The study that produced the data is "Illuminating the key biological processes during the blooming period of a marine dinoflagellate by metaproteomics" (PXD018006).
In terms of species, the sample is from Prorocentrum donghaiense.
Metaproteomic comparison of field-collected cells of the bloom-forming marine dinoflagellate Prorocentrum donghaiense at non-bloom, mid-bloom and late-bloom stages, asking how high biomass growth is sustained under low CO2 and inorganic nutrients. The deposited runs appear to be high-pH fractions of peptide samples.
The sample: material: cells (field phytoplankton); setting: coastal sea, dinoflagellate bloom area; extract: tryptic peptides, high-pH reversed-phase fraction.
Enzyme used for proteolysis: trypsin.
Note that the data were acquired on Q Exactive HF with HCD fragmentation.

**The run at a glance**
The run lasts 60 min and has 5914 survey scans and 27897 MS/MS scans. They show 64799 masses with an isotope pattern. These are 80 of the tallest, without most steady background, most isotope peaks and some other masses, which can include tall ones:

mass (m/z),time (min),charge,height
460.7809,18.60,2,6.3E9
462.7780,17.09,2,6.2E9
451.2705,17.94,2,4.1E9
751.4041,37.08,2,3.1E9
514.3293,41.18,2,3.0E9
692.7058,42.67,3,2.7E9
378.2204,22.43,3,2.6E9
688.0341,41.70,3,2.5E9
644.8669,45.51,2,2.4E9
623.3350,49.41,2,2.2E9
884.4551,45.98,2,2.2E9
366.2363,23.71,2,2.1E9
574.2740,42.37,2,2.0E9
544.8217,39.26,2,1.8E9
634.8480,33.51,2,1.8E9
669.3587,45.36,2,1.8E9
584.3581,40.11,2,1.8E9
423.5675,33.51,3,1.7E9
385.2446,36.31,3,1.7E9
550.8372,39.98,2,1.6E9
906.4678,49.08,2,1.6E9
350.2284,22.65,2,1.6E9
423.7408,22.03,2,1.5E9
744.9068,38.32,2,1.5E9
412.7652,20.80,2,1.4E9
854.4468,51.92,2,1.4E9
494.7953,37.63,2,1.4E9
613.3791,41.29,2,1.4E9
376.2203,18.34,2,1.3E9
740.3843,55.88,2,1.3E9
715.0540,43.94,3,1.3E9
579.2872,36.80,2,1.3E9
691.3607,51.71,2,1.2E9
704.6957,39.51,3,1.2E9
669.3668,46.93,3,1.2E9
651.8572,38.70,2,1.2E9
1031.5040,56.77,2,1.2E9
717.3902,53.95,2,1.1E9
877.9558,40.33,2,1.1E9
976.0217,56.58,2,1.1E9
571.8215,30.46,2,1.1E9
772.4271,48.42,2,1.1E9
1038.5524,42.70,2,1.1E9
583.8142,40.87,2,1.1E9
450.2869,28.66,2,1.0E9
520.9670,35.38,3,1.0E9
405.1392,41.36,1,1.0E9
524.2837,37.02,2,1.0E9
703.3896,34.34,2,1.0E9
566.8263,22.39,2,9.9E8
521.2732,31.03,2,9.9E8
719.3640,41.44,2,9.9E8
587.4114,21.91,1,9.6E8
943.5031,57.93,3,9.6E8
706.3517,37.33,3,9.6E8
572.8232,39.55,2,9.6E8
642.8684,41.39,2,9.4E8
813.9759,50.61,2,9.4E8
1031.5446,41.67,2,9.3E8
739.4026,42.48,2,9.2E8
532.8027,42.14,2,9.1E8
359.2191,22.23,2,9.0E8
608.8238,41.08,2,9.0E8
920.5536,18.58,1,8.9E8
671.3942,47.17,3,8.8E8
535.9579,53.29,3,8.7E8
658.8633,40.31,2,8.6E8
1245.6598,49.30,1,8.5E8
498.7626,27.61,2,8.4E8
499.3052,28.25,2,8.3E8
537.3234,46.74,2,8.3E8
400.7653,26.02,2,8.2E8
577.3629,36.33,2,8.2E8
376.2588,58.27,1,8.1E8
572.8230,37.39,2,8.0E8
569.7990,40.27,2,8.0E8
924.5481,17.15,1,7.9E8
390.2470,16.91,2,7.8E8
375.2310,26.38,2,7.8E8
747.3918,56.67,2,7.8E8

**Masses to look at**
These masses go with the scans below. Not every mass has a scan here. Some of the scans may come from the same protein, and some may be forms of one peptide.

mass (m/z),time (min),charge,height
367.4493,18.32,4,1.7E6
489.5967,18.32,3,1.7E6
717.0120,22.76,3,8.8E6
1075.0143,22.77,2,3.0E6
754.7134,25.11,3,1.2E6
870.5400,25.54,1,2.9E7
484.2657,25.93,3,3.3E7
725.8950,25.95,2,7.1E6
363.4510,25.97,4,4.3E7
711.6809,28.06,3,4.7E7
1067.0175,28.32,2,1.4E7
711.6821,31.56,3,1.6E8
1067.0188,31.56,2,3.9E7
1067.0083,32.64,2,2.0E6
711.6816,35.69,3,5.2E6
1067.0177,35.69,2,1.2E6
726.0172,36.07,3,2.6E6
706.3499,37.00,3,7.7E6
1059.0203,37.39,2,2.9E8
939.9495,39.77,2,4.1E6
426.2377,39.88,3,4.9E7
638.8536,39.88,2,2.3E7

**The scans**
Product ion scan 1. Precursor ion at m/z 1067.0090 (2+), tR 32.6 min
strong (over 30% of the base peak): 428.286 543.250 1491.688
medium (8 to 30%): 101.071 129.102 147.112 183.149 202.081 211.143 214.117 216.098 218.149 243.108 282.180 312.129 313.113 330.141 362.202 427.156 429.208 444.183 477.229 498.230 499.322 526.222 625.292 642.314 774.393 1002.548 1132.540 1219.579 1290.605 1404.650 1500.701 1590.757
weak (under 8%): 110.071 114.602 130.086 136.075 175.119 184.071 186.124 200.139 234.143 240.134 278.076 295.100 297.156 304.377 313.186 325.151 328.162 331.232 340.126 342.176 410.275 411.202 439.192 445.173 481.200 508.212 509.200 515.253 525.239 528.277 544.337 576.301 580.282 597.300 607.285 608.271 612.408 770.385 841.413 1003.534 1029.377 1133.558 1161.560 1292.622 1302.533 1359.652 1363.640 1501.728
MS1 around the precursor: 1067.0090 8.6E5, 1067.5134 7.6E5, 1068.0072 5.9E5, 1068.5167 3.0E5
Match: GLM(ox)TTIHAMTASQPTVDGASK
Estimated probability: 0.70
Not ruled out: none
Peak assignments:
101.071	immonium Q
110.071	immonium H
129.102	y1-H2O
130.086	y1-NH3
147.112	y1
234.143	y2
362.202	y4
477.229	y5
576.301	y6
607.285	b12-H2O²⁺
770.385	b7
774.393	y8
841.413	b8
1161.560	y12
1292.622	y13
1359.652	b13
1363.640	y14
1500.701	y15

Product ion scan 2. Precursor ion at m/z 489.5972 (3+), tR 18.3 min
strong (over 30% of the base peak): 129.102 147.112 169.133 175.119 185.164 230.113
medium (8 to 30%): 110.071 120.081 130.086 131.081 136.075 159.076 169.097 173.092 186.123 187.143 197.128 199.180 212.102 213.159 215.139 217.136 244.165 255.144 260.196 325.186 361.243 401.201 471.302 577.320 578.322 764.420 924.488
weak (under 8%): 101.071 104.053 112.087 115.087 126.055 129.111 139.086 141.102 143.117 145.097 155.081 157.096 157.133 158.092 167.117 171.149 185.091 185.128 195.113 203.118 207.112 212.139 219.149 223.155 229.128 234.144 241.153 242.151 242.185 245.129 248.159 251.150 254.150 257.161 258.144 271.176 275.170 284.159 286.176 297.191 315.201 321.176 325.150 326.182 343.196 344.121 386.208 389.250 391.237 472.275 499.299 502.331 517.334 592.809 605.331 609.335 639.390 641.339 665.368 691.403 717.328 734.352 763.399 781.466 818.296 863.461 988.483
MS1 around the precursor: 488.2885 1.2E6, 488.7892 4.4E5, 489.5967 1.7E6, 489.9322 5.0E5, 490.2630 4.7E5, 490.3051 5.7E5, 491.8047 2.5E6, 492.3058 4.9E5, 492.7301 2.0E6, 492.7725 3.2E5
Match: GKPPVSM(ox)DHLTIR
Estimated probability: 0.90
Not ruled out: none
Peak assignments:
104.053	immonium M
110.071	immonium H
112.087	immonium R-NH3
158.092	y1-NH3
169.097	b2-NH3
175.119	y1
186.123	b2
271.176	y2-NH3
389.250	y3
502.331	y4
592.809	y10²⁺
609.335	y11-CH4SO²⁺
639.390	y5
641.339	y11²⁺
924.488	y8-CH4SO
988.483	y8

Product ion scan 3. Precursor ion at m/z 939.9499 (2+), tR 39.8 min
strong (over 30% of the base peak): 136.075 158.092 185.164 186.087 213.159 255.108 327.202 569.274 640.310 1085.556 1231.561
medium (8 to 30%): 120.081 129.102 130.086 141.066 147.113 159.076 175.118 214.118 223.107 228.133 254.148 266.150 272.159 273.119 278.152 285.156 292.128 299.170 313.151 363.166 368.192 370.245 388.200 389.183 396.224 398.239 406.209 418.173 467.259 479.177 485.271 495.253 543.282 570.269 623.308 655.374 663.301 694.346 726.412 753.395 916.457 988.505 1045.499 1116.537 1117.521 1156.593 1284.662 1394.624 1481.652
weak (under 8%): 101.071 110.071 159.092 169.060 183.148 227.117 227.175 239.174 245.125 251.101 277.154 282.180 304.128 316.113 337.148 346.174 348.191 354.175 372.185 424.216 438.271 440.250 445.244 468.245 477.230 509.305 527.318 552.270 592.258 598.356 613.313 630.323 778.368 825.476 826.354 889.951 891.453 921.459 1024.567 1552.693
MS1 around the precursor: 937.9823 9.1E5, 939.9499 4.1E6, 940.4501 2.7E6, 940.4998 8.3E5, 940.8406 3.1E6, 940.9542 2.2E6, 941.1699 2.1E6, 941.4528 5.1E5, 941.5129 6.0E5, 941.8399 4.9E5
Match: LVNASYDAEYLAYQMK
Estimated probability: 0.99
Not ruled out: none
Peak assignments:
101.071	immonium Q
129.102	y1-H2O
130.086	y1-NH3
136.075	immonium Y
141.066	internal-AS-H2O
147.113	y1
158.092	internal-NA-CO
159.076	internal-AS
185.164	a2
186.087	internal-NA
213.159	b2
214.118	internal-VN
223.107	internal-SY-CO
251.101	internal-SY
255.108	internal-NAS-H2O
273.119	internal-NAS
277.154	internal-YL
278.152	y2
285.156	internal-VNA
292.128	internal-YQ
316.113	internal-DAE
327.202	b3
348.191	internal-YLA
363.166	internal-AYQ
370.245	a4
372.185	internal-VNAS
388.200	y3-H2O
389.183	y3-NH3
398.239	b4
406.209	y3
467.259	b5-H2O
468.245	b5-NH3
477.230	internal-AEYL
479.177	internal-YDAE
485.271	b5
569.274	y4
630.323	b6-H2O
640.310	y5
753.395	y6
916.457	y7
1045.499	y8
1116.537	y9
1231.561	y10
1394.624	y11
1481.652	y12
1552.693	y13

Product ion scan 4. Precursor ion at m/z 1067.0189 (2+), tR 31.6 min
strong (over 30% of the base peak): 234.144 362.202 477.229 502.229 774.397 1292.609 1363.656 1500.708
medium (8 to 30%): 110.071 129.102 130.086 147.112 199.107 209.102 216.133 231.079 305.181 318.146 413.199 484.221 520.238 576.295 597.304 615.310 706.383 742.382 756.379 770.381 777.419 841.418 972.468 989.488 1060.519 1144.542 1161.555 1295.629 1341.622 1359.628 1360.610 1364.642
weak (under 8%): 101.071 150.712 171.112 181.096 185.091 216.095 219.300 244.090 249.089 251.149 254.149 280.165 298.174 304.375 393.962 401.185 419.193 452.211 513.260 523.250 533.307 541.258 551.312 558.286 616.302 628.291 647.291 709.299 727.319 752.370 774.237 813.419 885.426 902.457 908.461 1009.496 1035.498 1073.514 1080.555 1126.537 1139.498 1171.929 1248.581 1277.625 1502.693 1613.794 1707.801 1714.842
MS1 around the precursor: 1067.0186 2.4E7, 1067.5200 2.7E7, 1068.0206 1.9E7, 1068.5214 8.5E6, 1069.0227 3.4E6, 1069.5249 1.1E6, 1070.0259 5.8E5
Match: GLM(ox)TTIHAMTASQPTVDGASK
Estimated probability: 0.99
Not ruled out: none
Peak assignments:
101.071	immonium Q
110.071	immonium H
129.102	y1-H2O
130.086	y1-NH3
147.112	y1
171.112	b2
181.096	internal-PT-H2O
199.107	internal-PT
209.102	internal-HA
216.133	y2-H2O
231.079	internal-M(ox)T-H2O
234.144	y2
244.090	internal-DGA
249.089	internal-M(ox)T
251.149	internal-IH
254.149	b3-CH4SO
280.165	internal-PTV-H2O
298.174	internal-PTV
305.181	y3
318.146	b3
362.202	y4
401.185	b4-H2O
413.199	internal-PTVD
419.193	b4
477.229	y5
502.229	b5-H2O
520.238	b5
541.258	internal-PTVDGA
558.286	y6-H2O
576.295	y6
615.310	b6-H2O
616.302	b12²⁺
706.383	b7-CH4SO
752.370	b7-H2O
756.379	y8-H2O
770.381	b7
774.397	y8
777.419	b8-CH4SO
841.418	b8
885.426	y9-NH3
902.457	y9
908.461	y18²⁺
972.468	b9
989.488	y10
1060.519	y11
1073.514	b10
1126.537	b11-H2O
1144.542	b11
1161.555	y12
1292.609	y13
1295.629	b13-CH4SO
1341.622	b13-H2O
1359.628	b13
1363.656	y14
1500.708	y15
1613.794	y16
1714.842	y17

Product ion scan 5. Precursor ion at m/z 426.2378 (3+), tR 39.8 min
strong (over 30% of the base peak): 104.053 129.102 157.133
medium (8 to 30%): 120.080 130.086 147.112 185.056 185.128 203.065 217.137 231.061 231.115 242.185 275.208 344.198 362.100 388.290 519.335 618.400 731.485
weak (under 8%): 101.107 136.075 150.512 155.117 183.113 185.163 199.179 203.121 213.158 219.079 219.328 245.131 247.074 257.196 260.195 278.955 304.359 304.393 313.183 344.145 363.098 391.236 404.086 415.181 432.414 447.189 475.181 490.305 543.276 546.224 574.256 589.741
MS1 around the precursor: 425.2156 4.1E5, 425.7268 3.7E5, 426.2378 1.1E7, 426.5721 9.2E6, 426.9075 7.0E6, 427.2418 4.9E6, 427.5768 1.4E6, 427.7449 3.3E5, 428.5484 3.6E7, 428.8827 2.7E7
Match: AIDDMIVMLKK
Estimated probability: 0.99
Not ruled out: none
Peak assignments:
101.107	immonium K
104.053	immonium M
129.102	y1-H2O
130.086	y1-NH3
147.112	y1
157.133	a2
185.128	b2
185.163	internal-IV-CO
203.065	internal-DD-CO
203.121	internal-VM-CO
213.158	internal-IV
217.137	internal-MI-CO
219.079	internal-DM-CO
231.061	internal-DD
231.115	internal-VM
242.185	internal-LK
245.131	internal-MI
247.074	internal-DM
257.196	y2-H2O
275.208	y2
344.145	internal-IDD
344.198	internal-MIV
362.100	internal-DDM
388.290	y3
415.181	b4
519.335	y4
546.224	b5
618.400	y5
731.485	y6

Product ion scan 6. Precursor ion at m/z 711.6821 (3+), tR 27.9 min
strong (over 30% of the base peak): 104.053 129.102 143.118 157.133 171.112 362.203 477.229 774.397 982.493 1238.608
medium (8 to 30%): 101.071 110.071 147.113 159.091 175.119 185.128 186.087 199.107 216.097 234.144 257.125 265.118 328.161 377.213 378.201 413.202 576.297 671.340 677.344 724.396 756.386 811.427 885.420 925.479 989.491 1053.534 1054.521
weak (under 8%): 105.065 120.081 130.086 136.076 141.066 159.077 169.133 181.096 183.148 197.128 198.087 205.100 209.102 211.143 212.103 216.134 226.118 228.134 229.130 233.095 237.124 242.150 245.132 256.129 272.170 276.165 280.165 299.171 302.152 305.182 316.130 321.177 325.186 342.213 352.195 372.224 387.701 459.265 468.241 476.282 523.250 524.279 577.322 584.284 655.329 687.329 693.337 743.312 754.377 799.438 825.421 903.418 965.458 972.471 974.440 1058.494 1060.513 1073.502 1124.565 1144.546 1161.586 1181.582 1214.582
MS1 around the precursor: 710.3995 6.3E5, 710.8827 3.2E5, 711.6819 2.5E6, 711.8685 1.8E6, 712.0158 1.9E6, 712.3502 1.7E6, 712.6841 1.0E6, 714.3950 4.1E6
The same neutral mass as scan 4, in a different charge state, but 4 min earlier. A modification may sit on another residue here, which would move the fragments between the two sites. Recurring here: that scan's y1, y2, y3, y4, y5, y6, y8 and y10.
Match: GLMTTIHAM(ox)TASQPTVDGASK
Estimated probability: 0.99
Not ruled out: none
Peak assignments:
101.071	immonium Q
104.053	immonium M
110.071	immonium H
129.102	y1-H2O
130.086	y1-NH3
141.066	internal-AS-H2O
143.118	a2
147.113	y1
159.077	internal-AS
171.112	b2
181.096	internal-PT-H2O
198.087	internal-SQ-H2O
199.107	internal-PT
205.100	internal-MT-CO
209.102	internal-HA
216.097	internal-SQ
216.134	y2-H2O
226.118	internal-QP
233.095	internal-MT
234.144	y2
245.132	internal-LM
302.152	b3
305.182	y3
352.195	internal-TIH
362.203	y4
387.701	y8²⁺
413.202	internal-PTVD
477.229	y5
576.297	y6
677.344	y7
756.386	y8-H2O
774.397	y8
825.421	b8
989.491	y10
1073.502	b10
1144.546	b11

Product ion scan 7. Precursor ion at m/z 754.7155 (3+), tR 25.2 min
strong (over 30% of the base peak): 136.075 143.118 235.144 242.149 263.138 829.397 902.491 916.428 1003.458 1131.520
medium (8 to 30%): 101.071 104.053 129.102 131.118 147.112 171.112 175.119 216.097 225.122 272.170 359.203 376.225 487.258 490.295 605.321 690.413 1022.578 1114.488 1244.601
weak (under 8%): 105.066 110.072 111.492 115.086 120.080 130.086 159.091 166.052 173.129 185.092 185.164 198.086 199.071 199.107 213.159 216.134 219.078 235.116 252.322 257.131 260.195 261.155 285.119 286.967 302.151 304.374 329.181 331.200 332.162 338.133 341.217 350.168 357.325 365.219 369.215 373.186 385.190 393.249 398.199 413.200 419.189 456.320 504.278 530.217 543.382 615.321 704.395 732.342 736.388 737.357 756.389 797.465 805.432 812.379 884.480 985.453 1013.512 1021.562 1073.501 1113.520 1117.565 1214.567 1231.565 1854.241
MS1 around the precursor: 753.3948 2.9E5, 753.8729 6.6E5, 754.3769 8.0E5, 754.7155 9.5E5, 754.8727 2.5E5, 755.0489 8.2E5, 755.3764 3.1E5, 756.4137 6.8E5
Match: GLMTTIHAM(ox)TASQPTVDGASKK picked at isotope +1
Estimated probability: 0.95
Not ruled out: none
Peak assignments:
101.071	immonium Q
104.053	immonium M
110.072	immonium H
129.102	y1-H2O
130.086	y1-NH3
143.118	a2
147.112	y1
171.112	b2
198.086	internal-GAS-H2O
216.097	internal-GAS
302.151	b3
385.190	b4-H2O
413.200	internal-PTVD
490.295	y5
605.321	y6
704.395	y7
736.388	b7-H2O
805.432	y8
884.480	y9-H2O
902.491	y9
985.453	b20-NH3²⁺
1013.512	y10-NH3
1073.501	b10
1117.565	y11
1231.565	b12

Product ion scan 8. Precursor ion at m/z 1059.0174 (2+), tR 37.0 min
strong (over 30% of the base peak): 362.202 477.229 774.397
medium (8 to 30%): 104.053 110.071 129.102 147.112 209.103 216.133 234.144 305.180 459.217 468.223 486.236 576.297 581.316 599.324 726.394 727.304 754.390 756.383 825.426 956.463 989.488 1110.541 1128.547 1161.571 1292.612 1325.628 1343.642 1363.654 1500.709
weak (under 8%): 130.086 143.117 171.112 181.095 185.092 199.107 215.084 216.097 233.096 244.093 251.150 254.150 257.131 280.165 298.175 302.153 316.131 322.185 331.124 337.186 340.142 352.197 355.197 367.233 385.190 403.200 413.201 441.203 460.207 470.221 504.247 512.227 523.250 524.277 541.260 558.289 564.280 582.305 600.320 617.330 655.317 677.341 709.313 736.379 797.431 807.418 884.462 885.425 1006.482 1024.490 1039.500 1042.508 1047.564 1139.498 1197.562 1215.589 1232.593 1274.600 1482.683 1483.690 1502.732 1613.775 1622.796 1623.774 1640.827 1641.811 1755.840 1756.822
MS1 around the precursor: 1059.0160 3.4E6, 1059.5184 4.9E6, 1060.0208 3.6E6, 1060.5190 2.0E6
Compared with scan 4, the neutral mass is about 16.00 Da lighter. Shared peaks include that scan's y5, y6, y8, y10, y12, y13, y14 and y15. Moved by the same mass: scan 4's b4 to 403.200, b5 to 504.247, b7 to 754.390, b8 to 825.426, b9 to 956.463.
Match: GLMTTIHAMTASQPTVDGASK
Estimated probability: 0.99
Not ruled out: none
Peak assignments:
104.053	immonium M
110.071	immonium H
129.102	y1-H2O
130.086	y1-NH3
143.117	a2
147.112	y1
171.112	b2
181.095	internal-PT-H2O
199.107	internal-PT
209.103	internal-HA
215.084	internal-MT-H2O
216.097	internal-SQ
216.133	y2-H2O
233.096	internal-MT
234.144	y2
244.093	internal-DGA
251.150	internal-IH
280.165	internal-PTV-H2O
298.175	internal-PTV
302.153	b3
305.180	y3
322.185	internal-IHA
331.124	internal-DGAS
340.142	internal-HAM
352.197	internal-TIH
362.202	y4
385.190	b4-H2O
403.200	b4
413.201	internal-PTVD
459.217	y5-H2O
460.207	y5-NH3
470.221	internal-PTVDG
477.229	y5
486.236	b5-H2O
504.247	b5
541.260	internal-PTVDGA
558.289	y6-H2O
576.297	y6
599.324	b6-H2O
617.330	b6
677.341	y7
726.394	a7
736.379	b7-H2O
754.390	b7
756.383	y8-H2O
774.397	y8
797.431	a8
807.418	b8-H2O
825.426	b8
885.425	y9-NH3
956.463	b9
989.488	y10
1039.500	b10-H2O
1042.508	y11-H2O
1110.541	b11-H2O
1128.547	b11
1161.571	y12
1197.562	b12-H2O
1215.589	b12
1274.600	y13-H2O
1292.612	y13
1325.628	b13-H2O
1343.642	b13
1363.654	y14
1483.690	y15-NH3
1500.709	y15
1622.796	b16-H2O
1623.774	b16-NH3
1755.840	b17

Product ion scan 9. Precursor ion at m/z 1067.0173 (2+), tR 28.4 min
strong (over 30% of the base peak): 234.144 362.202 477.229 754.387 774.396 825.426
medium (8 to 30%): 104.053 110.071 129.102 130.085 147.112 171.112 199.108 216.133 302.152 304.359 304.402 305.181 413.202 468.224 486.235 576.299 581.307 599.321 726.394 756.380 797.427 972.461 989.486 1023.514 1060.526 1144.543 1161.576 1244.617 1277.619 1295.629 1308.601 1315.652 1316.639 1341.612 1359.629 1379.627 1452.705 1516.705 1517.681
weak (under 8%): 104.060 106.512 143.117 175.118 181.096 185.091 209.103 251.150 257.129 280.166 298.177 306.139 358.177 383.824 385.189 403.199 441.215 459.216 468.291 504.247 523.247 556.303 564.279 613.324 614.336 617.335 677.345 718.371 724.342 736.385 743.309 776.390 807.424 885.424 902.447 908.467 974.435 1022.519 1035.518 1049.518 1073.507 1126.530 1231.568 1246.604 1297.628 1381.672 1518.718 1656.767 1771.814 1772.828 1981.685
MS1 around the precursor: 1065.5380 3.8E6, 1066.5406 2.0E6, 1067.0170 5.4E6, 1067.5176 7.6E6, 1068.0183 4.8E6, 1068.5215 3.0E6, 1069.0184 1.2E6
The same precursor as scan 4, but 3 min earlier. A modification may sit on another residue here, which would move the fragments between the two sites. Recurring here: that scan's y4, y5, y6, y8, y9, y10, y11 and y12.
Match: GLMTTIHAM(ox)TASQPTVDGASK
Estimated probability: 0.99
Not ruled out: none
Peak assignments:
104.053	immonium M
110.071	immonium H
129.102	y1-H2O
130.085	y1-NH3
143.117	a2
147.112	y1
171.112	b2
181.096	internal-PT-H2O
199.108	internal-PT
209.103	internal-HA
216.133	y2-H2O
234.144	y2
251.150	internal-IH
280.166	internal-PTV-H2O
298.177	internal-PTV
302.152	b3
305.181	y3
362.202	y4
385.189	b4-H2O
403.199	b4
413.202	internal-PTVD
459.216	y5-H2O
477.229	y5
486.235	b5-H2O
504.247	b5
576.299	y6
599.321	b6-H2O
617.335	b6
677.345	y7
726.394	a7
736.385	b7-H2O
754.387	b7
756.380	y8-H2O
774.396	y8
797.427	a8
807.424	b8-H2O
825.426	b8
885.424	y9-NH3
902.447	y9
908.467	b9-CH4SO
972.461	b9
989.486	y10
1060.526	y11
1073.507	b10
1126.530	b11-H2O
1144.543	b11
1161.576	y12
1231.568	b12
1295.629	b13-CH4SO
1308.601	y13
1315.652	y14-CH4SO
1341.612	b13-H2O
1359.629	b13
1379.627	y14
1452.705	y15-CH4SO
1516.705	y15
1771.814	b17
1772.828	b17 iso1

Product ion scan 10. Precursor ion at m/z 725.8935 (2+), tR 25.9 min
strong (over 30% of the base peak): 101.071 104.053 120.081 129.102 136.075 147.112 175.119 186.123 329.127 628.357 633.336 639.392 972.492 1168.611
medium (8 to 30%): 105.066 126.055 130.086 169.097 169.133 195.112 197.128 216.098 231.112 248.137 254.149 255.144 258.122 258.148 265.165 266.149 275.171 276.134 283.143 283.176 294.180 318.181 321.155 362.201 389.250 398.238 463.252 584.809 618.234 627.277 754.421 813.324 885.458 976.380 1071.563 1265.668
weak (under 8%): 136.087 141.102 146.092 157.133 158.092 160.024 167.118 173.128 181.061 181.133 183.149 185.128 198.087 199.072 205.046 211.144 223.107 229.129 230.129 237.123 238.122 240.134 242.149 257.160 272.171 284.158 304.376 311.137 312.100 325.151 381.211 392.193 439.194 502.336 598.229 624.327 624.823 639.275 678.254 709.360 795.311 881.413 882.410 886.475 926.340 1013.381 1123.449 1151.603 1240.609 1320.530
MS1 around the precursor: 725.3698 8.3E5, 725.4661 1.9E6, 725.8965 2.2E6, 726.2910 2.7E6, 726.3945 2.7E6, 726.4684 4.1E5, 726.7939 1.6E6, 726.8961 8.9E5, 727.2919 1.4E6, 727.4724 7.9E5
Compared with scan 2, this peptide measures about 16.00 Da lighter. Recurring here: that scan's b2, y1, y3, y4 and y5. Moved by the same mass, divided by the ion's charge: that scan's y8 to 972.492, y10²⁺ to 584.809, y11²⁺ to 633.336.
Match: GKPPVSMDHLTIR
Estimated probability: 0.99
Not ruled out: none
Peak assignments:
104.053	immonium M
158.092	y1-NH3
169.097	b2-NH3
175.119	y1
186.123	b2
265.165	b3-H2O
266.149	b3-NH3
283.176	b3
284.158	internal-PVS
294.180	internal-PPV
381.211	internal-PPVS
389.250	y3
502.336	y4
584.809	y10²⁺
624.327	y11-H2O²⁺
624.823	y11-NH3²⁺
627.277	internal-PPVSMD
633.336	y11²⁺
639.392	y5
754.421	y6
885.458	y7
972.492	y8
1071.563	y9
1168.611	y10
1265.668	y11

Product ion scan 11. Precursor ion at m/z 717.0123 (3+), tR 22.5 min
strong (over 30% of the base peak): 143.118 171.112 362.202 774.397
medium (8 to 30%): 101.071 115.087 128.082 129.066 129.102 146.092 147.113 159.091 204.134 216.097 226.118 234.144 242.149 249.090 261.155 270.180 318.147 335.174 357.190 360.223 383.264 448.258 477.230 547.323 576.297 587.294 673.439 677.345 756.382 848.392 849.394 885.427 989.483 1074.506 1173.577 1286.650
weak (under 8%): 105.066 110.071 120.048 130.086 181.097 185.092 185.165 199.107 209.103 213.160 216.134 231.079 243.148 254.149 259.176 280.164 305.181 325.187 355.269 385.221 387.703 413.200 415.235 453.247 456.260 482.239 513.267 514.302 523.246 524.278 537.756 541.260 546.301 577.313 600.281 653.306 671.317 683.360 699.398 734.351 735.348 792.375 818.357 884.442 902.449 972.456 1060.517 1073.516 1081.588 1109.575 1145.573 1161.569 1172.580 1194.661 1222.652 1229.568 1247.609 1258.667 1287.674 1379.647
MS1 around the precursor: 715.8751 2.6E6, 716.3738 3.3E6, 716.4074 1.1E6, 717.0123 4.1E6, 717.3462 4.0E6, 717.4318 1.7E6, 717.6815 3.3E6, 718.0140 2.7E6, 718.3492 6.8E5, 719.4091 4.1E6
Against scan 6, this peptide measures about 15.99 Da heavier. Recurring here: scan 6's y3, y4, y5, y6, y7, y8, y8²⁺ and y10. Moved by the same mass: scan 6's b3 to 318.147.
Match: GLM(ox)TTIHAM(ox)TASQPTVDGASK
Estimated probability: 0.99
Not ruled out: none
Peak assignments:
101.071	immonium Q
110.071	immonium H
129.102	y1-H2O
130.086	y1-NH3
143.118	a2
147.113	y1
171.112	b2
216.097	internal-GAS
216.134	y2-H2O
234.144	y2
254.149	b3-CH4SO
305.181	y3
318.147	b3
362.202	y4
387.703	y8²⁺
413.200	internal-PTVD
453.247	internal-TTIH
477.230	y5
541.260	internal-PTVDGA
576.297	y6
677.345	y7
756.382	y8-H2O
774.397	y8
884.442	y9-H2O
885.427	y9-NH3
902.449	y9
972.456	y10-NH3
989.483	y10
1060.517	y11
1161.569	y12
1229.568	b12-H2O
1379.647	y14

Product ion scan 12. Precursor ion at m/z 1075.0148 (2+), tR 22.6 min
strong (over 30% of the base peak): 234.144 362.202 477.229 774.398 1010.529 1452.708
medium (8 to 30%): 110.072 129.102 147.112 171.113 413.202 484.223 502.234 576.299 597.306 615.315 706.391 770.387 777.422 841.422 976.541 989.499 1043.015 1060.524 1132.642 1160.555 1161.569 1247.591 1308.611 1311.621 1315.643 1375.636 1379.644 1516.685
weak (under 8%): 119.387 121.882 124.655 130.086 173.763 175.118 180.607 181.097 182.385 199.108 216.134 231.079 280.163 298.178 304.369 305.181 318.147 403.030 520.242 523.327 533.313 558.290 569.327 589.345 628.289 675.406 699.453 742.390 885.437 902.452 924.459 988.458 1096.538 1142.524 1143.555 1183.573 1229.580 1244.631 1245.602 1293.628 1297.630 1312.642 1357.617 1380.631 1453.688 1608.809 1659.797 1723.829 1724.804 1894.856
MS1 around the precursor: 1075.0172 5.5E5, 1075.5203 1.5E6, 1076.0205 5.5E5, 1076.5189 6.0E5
The same neutral mass as scan 11, in a different charge state and at about the same time. The peaks in common include that scan's y5, y6, y8, y9, y10, y11, y12 and y14.
Match: GLM(ox)TTIHAM(ox)TASQPTVDGASK
Estimated probability: 0.99
Not ruled out: none
Peak assignments:
110.072	immonium H
129.102	y1-H2O
130.086	y1-NH3
147.112	y1
171.113	b2
181.097	internal-PT-H2O
199.108	internal-PT
216.134	y2-H2O
234.144	y2
280.163	internal-PTV-H2O
298.178	internal-PTV
305.181	y3
318.147	b3
362.202	y4
413.202	internal-PTVD
477.229	y5
502.234	b5-H2O
520.242	b5
558.290	y6-H2O
569.327	b6-CH4SO
576.299	y6
615.315	b6-H2O
706.391	b7-CH4SO
742.390	a7
770.387	b7
774.398	y8
777.422	b8-CH4SO
841.422	b8
885.437	y9-NH3
902.452	y9
924.459	b9-CH4SO
988.458	b9
989.499	y10
1043.015	parent-CH4SO²⁺
1060.524	y11
1096.538	b11-CH4SO
1142.524	b11-H2O
1143.555	y12-H2O
1160.555	b11
1161.569	y12
1183.573	b12-CH4SO
1229.580	b12-H2O
1247.591	b12
1308.611	y13
1315.643	y14-CH4SO
1357.617	b13-H2O
1375.636	b13
1379.644	y14
1452.708	y15-CH4SO
1516.685	y15
1608.809	b16-CH4SO
1723.829	b17-CH4SO

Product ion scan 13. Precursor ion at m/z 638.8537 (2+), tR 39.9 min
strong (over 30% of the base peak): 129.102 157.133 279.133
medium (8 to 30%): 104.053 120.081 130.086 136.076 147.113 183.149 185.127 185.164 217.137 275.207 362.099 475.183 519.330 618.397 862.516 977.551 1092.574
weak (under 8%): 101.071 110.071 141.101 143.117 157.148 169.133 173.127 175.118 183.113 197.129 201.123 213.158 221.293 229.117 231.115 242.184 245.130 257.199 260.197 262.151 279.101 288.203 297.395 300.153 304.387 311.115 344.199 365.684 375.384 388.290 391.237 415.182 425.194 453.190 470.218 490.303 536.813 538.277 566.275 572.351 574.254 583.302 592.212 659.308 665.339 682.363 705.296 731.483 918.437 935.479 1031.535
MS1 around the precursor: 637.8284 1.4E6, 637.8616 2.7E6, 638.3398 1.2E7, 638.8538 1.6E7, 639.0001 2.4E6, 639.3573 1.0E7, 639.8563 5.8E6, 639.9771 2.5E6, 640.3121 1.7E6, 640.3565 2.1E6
The same neutral mass as scan 5, at another charge and at about the same time. Shared peaks include scan 5's b2, b4, y1, y2, y3, y4, y5 and y6.
Match: AIDDMIVMLKK
Estimated probability: 0.99
Not ruled out: none
Peak assignments:
104.053	immonium M
129.102	y1-H2O
130.086	y1-NH3
147.113	y1
157.133	a2
185.127	b2
185.164	internal-IV-CO
201.123	internal-ID-CO
213.158	internal-IV
217.137	internal-MI-CO
229.117	internal-ID
231.115	internal-VM
242.184	internal-LK
245.130	internal-MI
275.207	y2
300.153	b3
344.199	internal-MIV
362.099	internal-DDM
388.290	y3
415.182	b4
475.183	internal-IDDM
519.330	y4
538.277	y9-NH3²⁺
618.397	y5
659.308	b6
731.483	y6
862.516	y7
977.551	y8
1092.574	y9

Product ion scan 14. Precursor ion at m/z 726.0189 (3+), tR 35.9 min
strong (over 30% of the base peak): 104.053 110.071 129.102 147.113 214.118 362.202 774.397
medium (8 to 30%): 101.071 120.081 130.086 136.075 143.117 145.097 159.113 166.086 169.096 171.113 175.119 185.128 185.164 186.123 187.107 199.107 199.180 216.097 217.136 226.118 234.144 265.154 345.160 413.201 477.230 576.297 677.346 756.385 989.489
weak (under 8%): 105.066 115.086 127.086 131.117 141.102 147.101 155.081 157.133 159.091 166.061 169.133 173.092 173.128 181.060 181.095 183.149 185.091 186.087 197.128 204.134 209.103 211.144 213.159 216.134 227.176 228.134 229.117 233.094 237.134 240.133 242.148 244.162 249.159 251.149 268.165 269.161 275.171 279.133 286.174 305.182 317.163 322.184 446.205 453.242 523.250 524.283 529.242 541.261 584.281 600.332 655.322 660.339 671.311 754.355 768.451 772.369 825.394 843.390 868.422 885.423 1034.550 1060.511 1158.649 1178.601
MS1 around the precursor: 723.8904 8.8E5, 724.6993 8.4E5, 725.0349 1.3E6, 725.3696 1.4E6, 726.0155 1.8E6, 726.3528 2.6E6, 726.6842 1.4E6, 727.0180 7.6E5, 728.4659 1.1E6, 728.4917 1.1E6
Against scan 11, the neutral mass is about 27.02 Da heavier. Recurring here: that scan's y2, y3, y4, y5, y6, y7, y8 and y10. Shifted by that mass: scan 11's b3 to 345.160.
Match: (carb)-GLMTTIHAM(ox)TASQPTVDGASK
Estimated probability: 0.90
Not ruled out: none
Peak assignments:
101.071	immonium Q
104.053	immonium M
110.071	immonium H
129.102	y1-H2O
130.086	y1-NH3
147.113	y1
171.113	internal-PT-CO
173.092	y4-NH3²⁺
181.095	internal-PT-H2O
186.123	a2
199.107	internal-PT
209.103	internal-HA
214.118	b2
216.097	internal-SQ
216.134	y2-H2O
226.118	internal-QP
233.094	internal-MT
234.144	y2
251.149	internal-IH
305.182	y3
317.163	a3
345.160	b3
362.202	y4
413.201	internal-PTVD
446.205	b4
453.242	internal-TTIH
477.230	y5
529.242	b5-H2O
541.261	internal-PTVDGA
576.297	y6
660.339	b6
677.346	y7
756.385	y8-H2O
774.397	y8
885.423	y9-NH3
989.489	y10

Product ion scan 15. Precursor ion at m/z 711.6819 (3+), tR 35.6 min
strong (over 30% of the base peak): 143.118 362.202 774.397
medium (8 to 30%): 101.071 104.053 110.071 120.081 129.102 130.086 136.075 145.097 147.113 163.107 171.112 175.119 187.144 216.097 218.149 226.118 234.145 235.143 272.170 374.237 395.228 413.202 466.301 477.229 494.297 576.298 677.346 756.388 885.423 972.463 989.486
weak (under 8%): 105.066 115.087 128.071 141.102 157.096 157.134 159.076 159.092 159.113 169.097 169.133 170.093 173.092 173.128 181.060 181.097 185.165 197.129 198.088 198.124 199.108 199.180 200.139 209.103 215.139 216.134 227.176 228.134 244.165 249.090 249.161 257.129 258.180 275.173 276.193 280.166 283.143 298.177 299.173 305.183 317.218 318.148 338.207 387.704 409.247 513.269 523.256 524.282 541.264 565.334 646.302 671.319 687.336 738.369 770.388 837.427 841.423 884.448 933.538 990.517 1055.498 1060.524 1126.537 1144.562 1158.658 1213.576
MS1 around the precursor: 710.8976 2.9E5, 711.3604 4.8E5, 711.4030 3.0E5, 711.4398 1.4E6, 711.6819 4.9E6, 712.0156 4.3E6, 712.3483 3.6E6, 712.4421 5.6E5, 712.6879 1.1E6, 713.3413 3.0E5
The same precursor as scan 6, but 8 min later. A modification may sit on another residue here, which would move the fragments between the two sites. Shared peaks include scan 6's y3, y4, y5, y6, y7, y8, y8²⁺ and y10.
Match: GLM(ox)TTIHAMTASQPTVDGASK
Estimated probability: 0.99
Not ruled out: none
Peak assignments:
101.071	immonium Q
104.053	immonium M
110.071	immonium H
129.102	y1-H2O
130.086	y1-NH3
143.118	a2
147.113	y1
159.076	internal-AS
171.112	b2
173.092	y4-NH3²⁺
181.097	internal-PT-H2O
187.144	internal-TI-CO
197.129	internal-TI-H2O
198.088	internal-SQ-H2O
198.124	internal-QP-CO
199.108	internal-PT
209.103	internal-HA
215.139	internal-TI
216.097	internal-SQ
216.134	y2-H2O
226.118	internal-QP
234.145	y2
249.090	internal-M(ox)T
280.166	internal-PTV-H2O
298.177	internal-PTV
305.183	y3
318.148	b3
362.202	y4
387.704	y8²⁺
413.202	internal-PTVD
477.229	y5
541.264	internal-PTVDGA
576.298	y6
671.319	b13-H2O²⁺
677.346	y7
756.388	y8-H2O
770.388	b7
774.397	y8
841.423	b8
884.448	y9-H2O
885.423	y9-NH3
972.463	b9
989.486	y10
1055.498	b10-H2O
1060.524	y11
1126.537	b11-H2O
1213.576	b12-H2O

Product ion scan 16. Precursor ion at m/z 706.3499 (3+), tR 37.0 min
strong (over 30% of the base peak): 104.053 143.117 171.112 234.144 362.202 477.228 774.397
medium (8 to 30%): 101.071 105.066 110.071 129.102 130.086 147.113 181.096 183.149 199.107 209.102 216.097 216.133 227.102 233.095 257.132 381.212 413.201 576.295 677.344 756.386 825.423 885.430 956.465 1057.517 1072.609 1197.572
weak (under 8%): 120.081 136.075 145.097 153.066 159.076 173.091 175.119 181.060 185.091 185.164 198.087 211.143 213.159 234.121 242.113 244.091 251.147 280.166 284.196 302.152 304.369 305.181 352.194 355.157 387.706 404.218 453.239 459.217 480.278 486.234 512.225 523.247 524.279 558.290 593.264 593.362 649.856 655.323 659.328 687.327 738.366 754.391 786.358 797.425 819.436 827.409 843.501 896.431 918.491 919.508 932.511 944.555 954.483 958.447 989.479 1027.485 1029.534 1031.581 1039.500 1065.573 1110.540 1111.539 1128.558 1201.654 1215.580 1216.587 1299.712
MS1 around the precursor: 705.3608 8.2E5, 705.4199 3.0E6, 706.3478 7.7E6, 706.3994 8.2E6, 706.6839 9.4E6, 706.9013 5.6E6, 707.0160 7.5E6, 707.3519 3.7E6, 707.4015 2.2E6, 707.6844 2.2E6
Same neutral mass as scan 8, in a different charge state and at about the same time. Shared peaks include scan 8's y2, y3, y4, y5, y6, y7, y8 and y10.
Match: GLMTTIHAMTASQPTVDGASK
Estimated probability: 0.99
Not ruled out: none
Peak assignments:
101.071	immonium Q
104.053	immonium M
110.071	immonium H
129.102	y1-H2O
130.086	y1-NH3
143.117	a2
147.113	y1
159.076	internal-AS
171.112	b2
173.091	y4-NH3²⁺
181.096	internal-PT-H2O
198.087	internal-SQ-H2O
199.107	internal-PT
209.102	internal-HA
216.097	internal-SQ
216.133	y2-H2O
233.095	internal-MT
234.144	y2
244.091	internal-DGA
251.147	internal-IH
302.152	b3
305.181	y3
352.194	internal-TIH
362.202	y4
387.706	y8²⁺
413.201	internal-PTVD
459.217	y5-H2O
477.228	y5
486.234	b5-H2O
558.290	y6-H2O
576.295	y6
659.328	y7-H2O
677.344	y7
754.391	b7
756.386	y8-H2O
774.397	y8
797.425	a8
825.423	b8
885.430	y9-NH3
956.465	b9
989.479	y10
1039.500	b10-H2O
1057.517	b10
1110.540	b11-H2O
1111.539	b11-H2O iso1
1128.558	b11
1197.572	b12-H2O
1215.580	b12
1216.587	b12 iso1

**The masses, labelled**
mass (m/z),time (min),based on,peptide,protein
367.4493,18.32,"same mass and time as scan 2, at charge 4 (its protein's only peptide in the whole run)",GKPPVSM(ox)DHLTIR,Sm domain-containing protein (A0ABN9UIC6) (rests on one peptide)
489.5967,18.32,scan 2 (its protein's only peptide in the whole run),GKPPVSM(ox)DHLTIR,Sm domain-containing protein (A0ABN9UIC6) (rests on one peptide)
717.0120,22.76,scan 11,GLM(ox)TTIHAM(ox)TASQPTVDGASK,GAPDH
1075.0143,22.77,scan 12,GLM(ox)TTIHAM(ox)TASQPTVDGASK,GAPDH
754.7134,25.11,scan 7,GLMTTIHAM(ox)TASQPTVDGASKK picked at isotope +1,GAPDH
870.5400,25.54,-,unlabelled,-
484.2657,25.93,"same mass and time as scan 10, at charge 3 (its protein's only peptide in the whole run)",GKPPVSMDHLTIR,Sm domain-containing protein (A0ABN9UIC6) (rests on one peptide)
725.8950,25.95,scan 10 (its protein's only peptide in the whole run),GKPPVSMDHLTIR,Sm domain-containing protein (A0ABN9UIC6) (rests on one peptide)
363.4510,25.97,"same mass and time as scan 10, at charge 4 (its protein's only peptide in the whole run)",GKPPVSMDHLTIR,Sm domain-containing protein (A0ABN9UIC6) (rests on one peptide)
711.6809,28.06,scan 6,GLMTTIHAM(ox)TASQPTVDGASK,GAPDH
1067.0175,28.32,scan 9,GLMTTIHAM(ox)TASQPTVDGASK,GAPDH
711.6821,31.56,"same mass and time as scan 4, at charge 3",GLM(ox)TTIHAMTASQPTVDGASK,GAPDH
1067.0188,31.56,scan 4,GLM(ox)TTIHAMTASQPTVDGASK,GAPDH
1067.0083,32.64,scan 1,GLM(ox)TTIHAMTASQPTVDGASK (uncertain),"GAPDH, if the peptide is right"
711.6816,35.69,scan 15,GLM(ox)TTIHAMTASQPTVDGASK,GAPDH
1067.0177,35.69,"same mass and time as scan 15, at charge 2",GLM(ox)TTIHAMTASQPTVDGASK,GAPDH
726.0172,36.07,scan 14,(carb)-GLMTTIHAM(ox)TASQPTVDGASK,GAPDH
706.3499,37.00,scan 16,GLMTTIHAMTASQPTVDGASK,GAPDH
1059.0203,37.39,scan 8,GLMTTIHAMTASQPTVDGASK,GAPDH
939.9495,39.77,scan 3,LVNASYDAEYLAYQMK,GAPDH
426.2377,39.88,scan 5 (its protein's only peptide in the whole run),AIDDMIVMLKK,Uncharacterized protein (A0ABN9T7N3) (rests on one peptide)
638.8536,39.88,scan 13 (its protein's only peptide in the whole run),AIDDMIVMLKK,Uncharacterized protein (A0ABN9T7N3) (rests on one peptide)

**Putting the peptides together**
- Scans 3, 4, 6, 7, 8, 9, 11, 12, 14, 15 and 16: 3 peptides of Glyceraldehyde-3-phosphate dehydrogenase (GAPDH, T2B2L6, Prorocentrum donghaiense). These scans cover residues 12-27 and 153-174 of its 317 residues. Scan 1 may belong here too.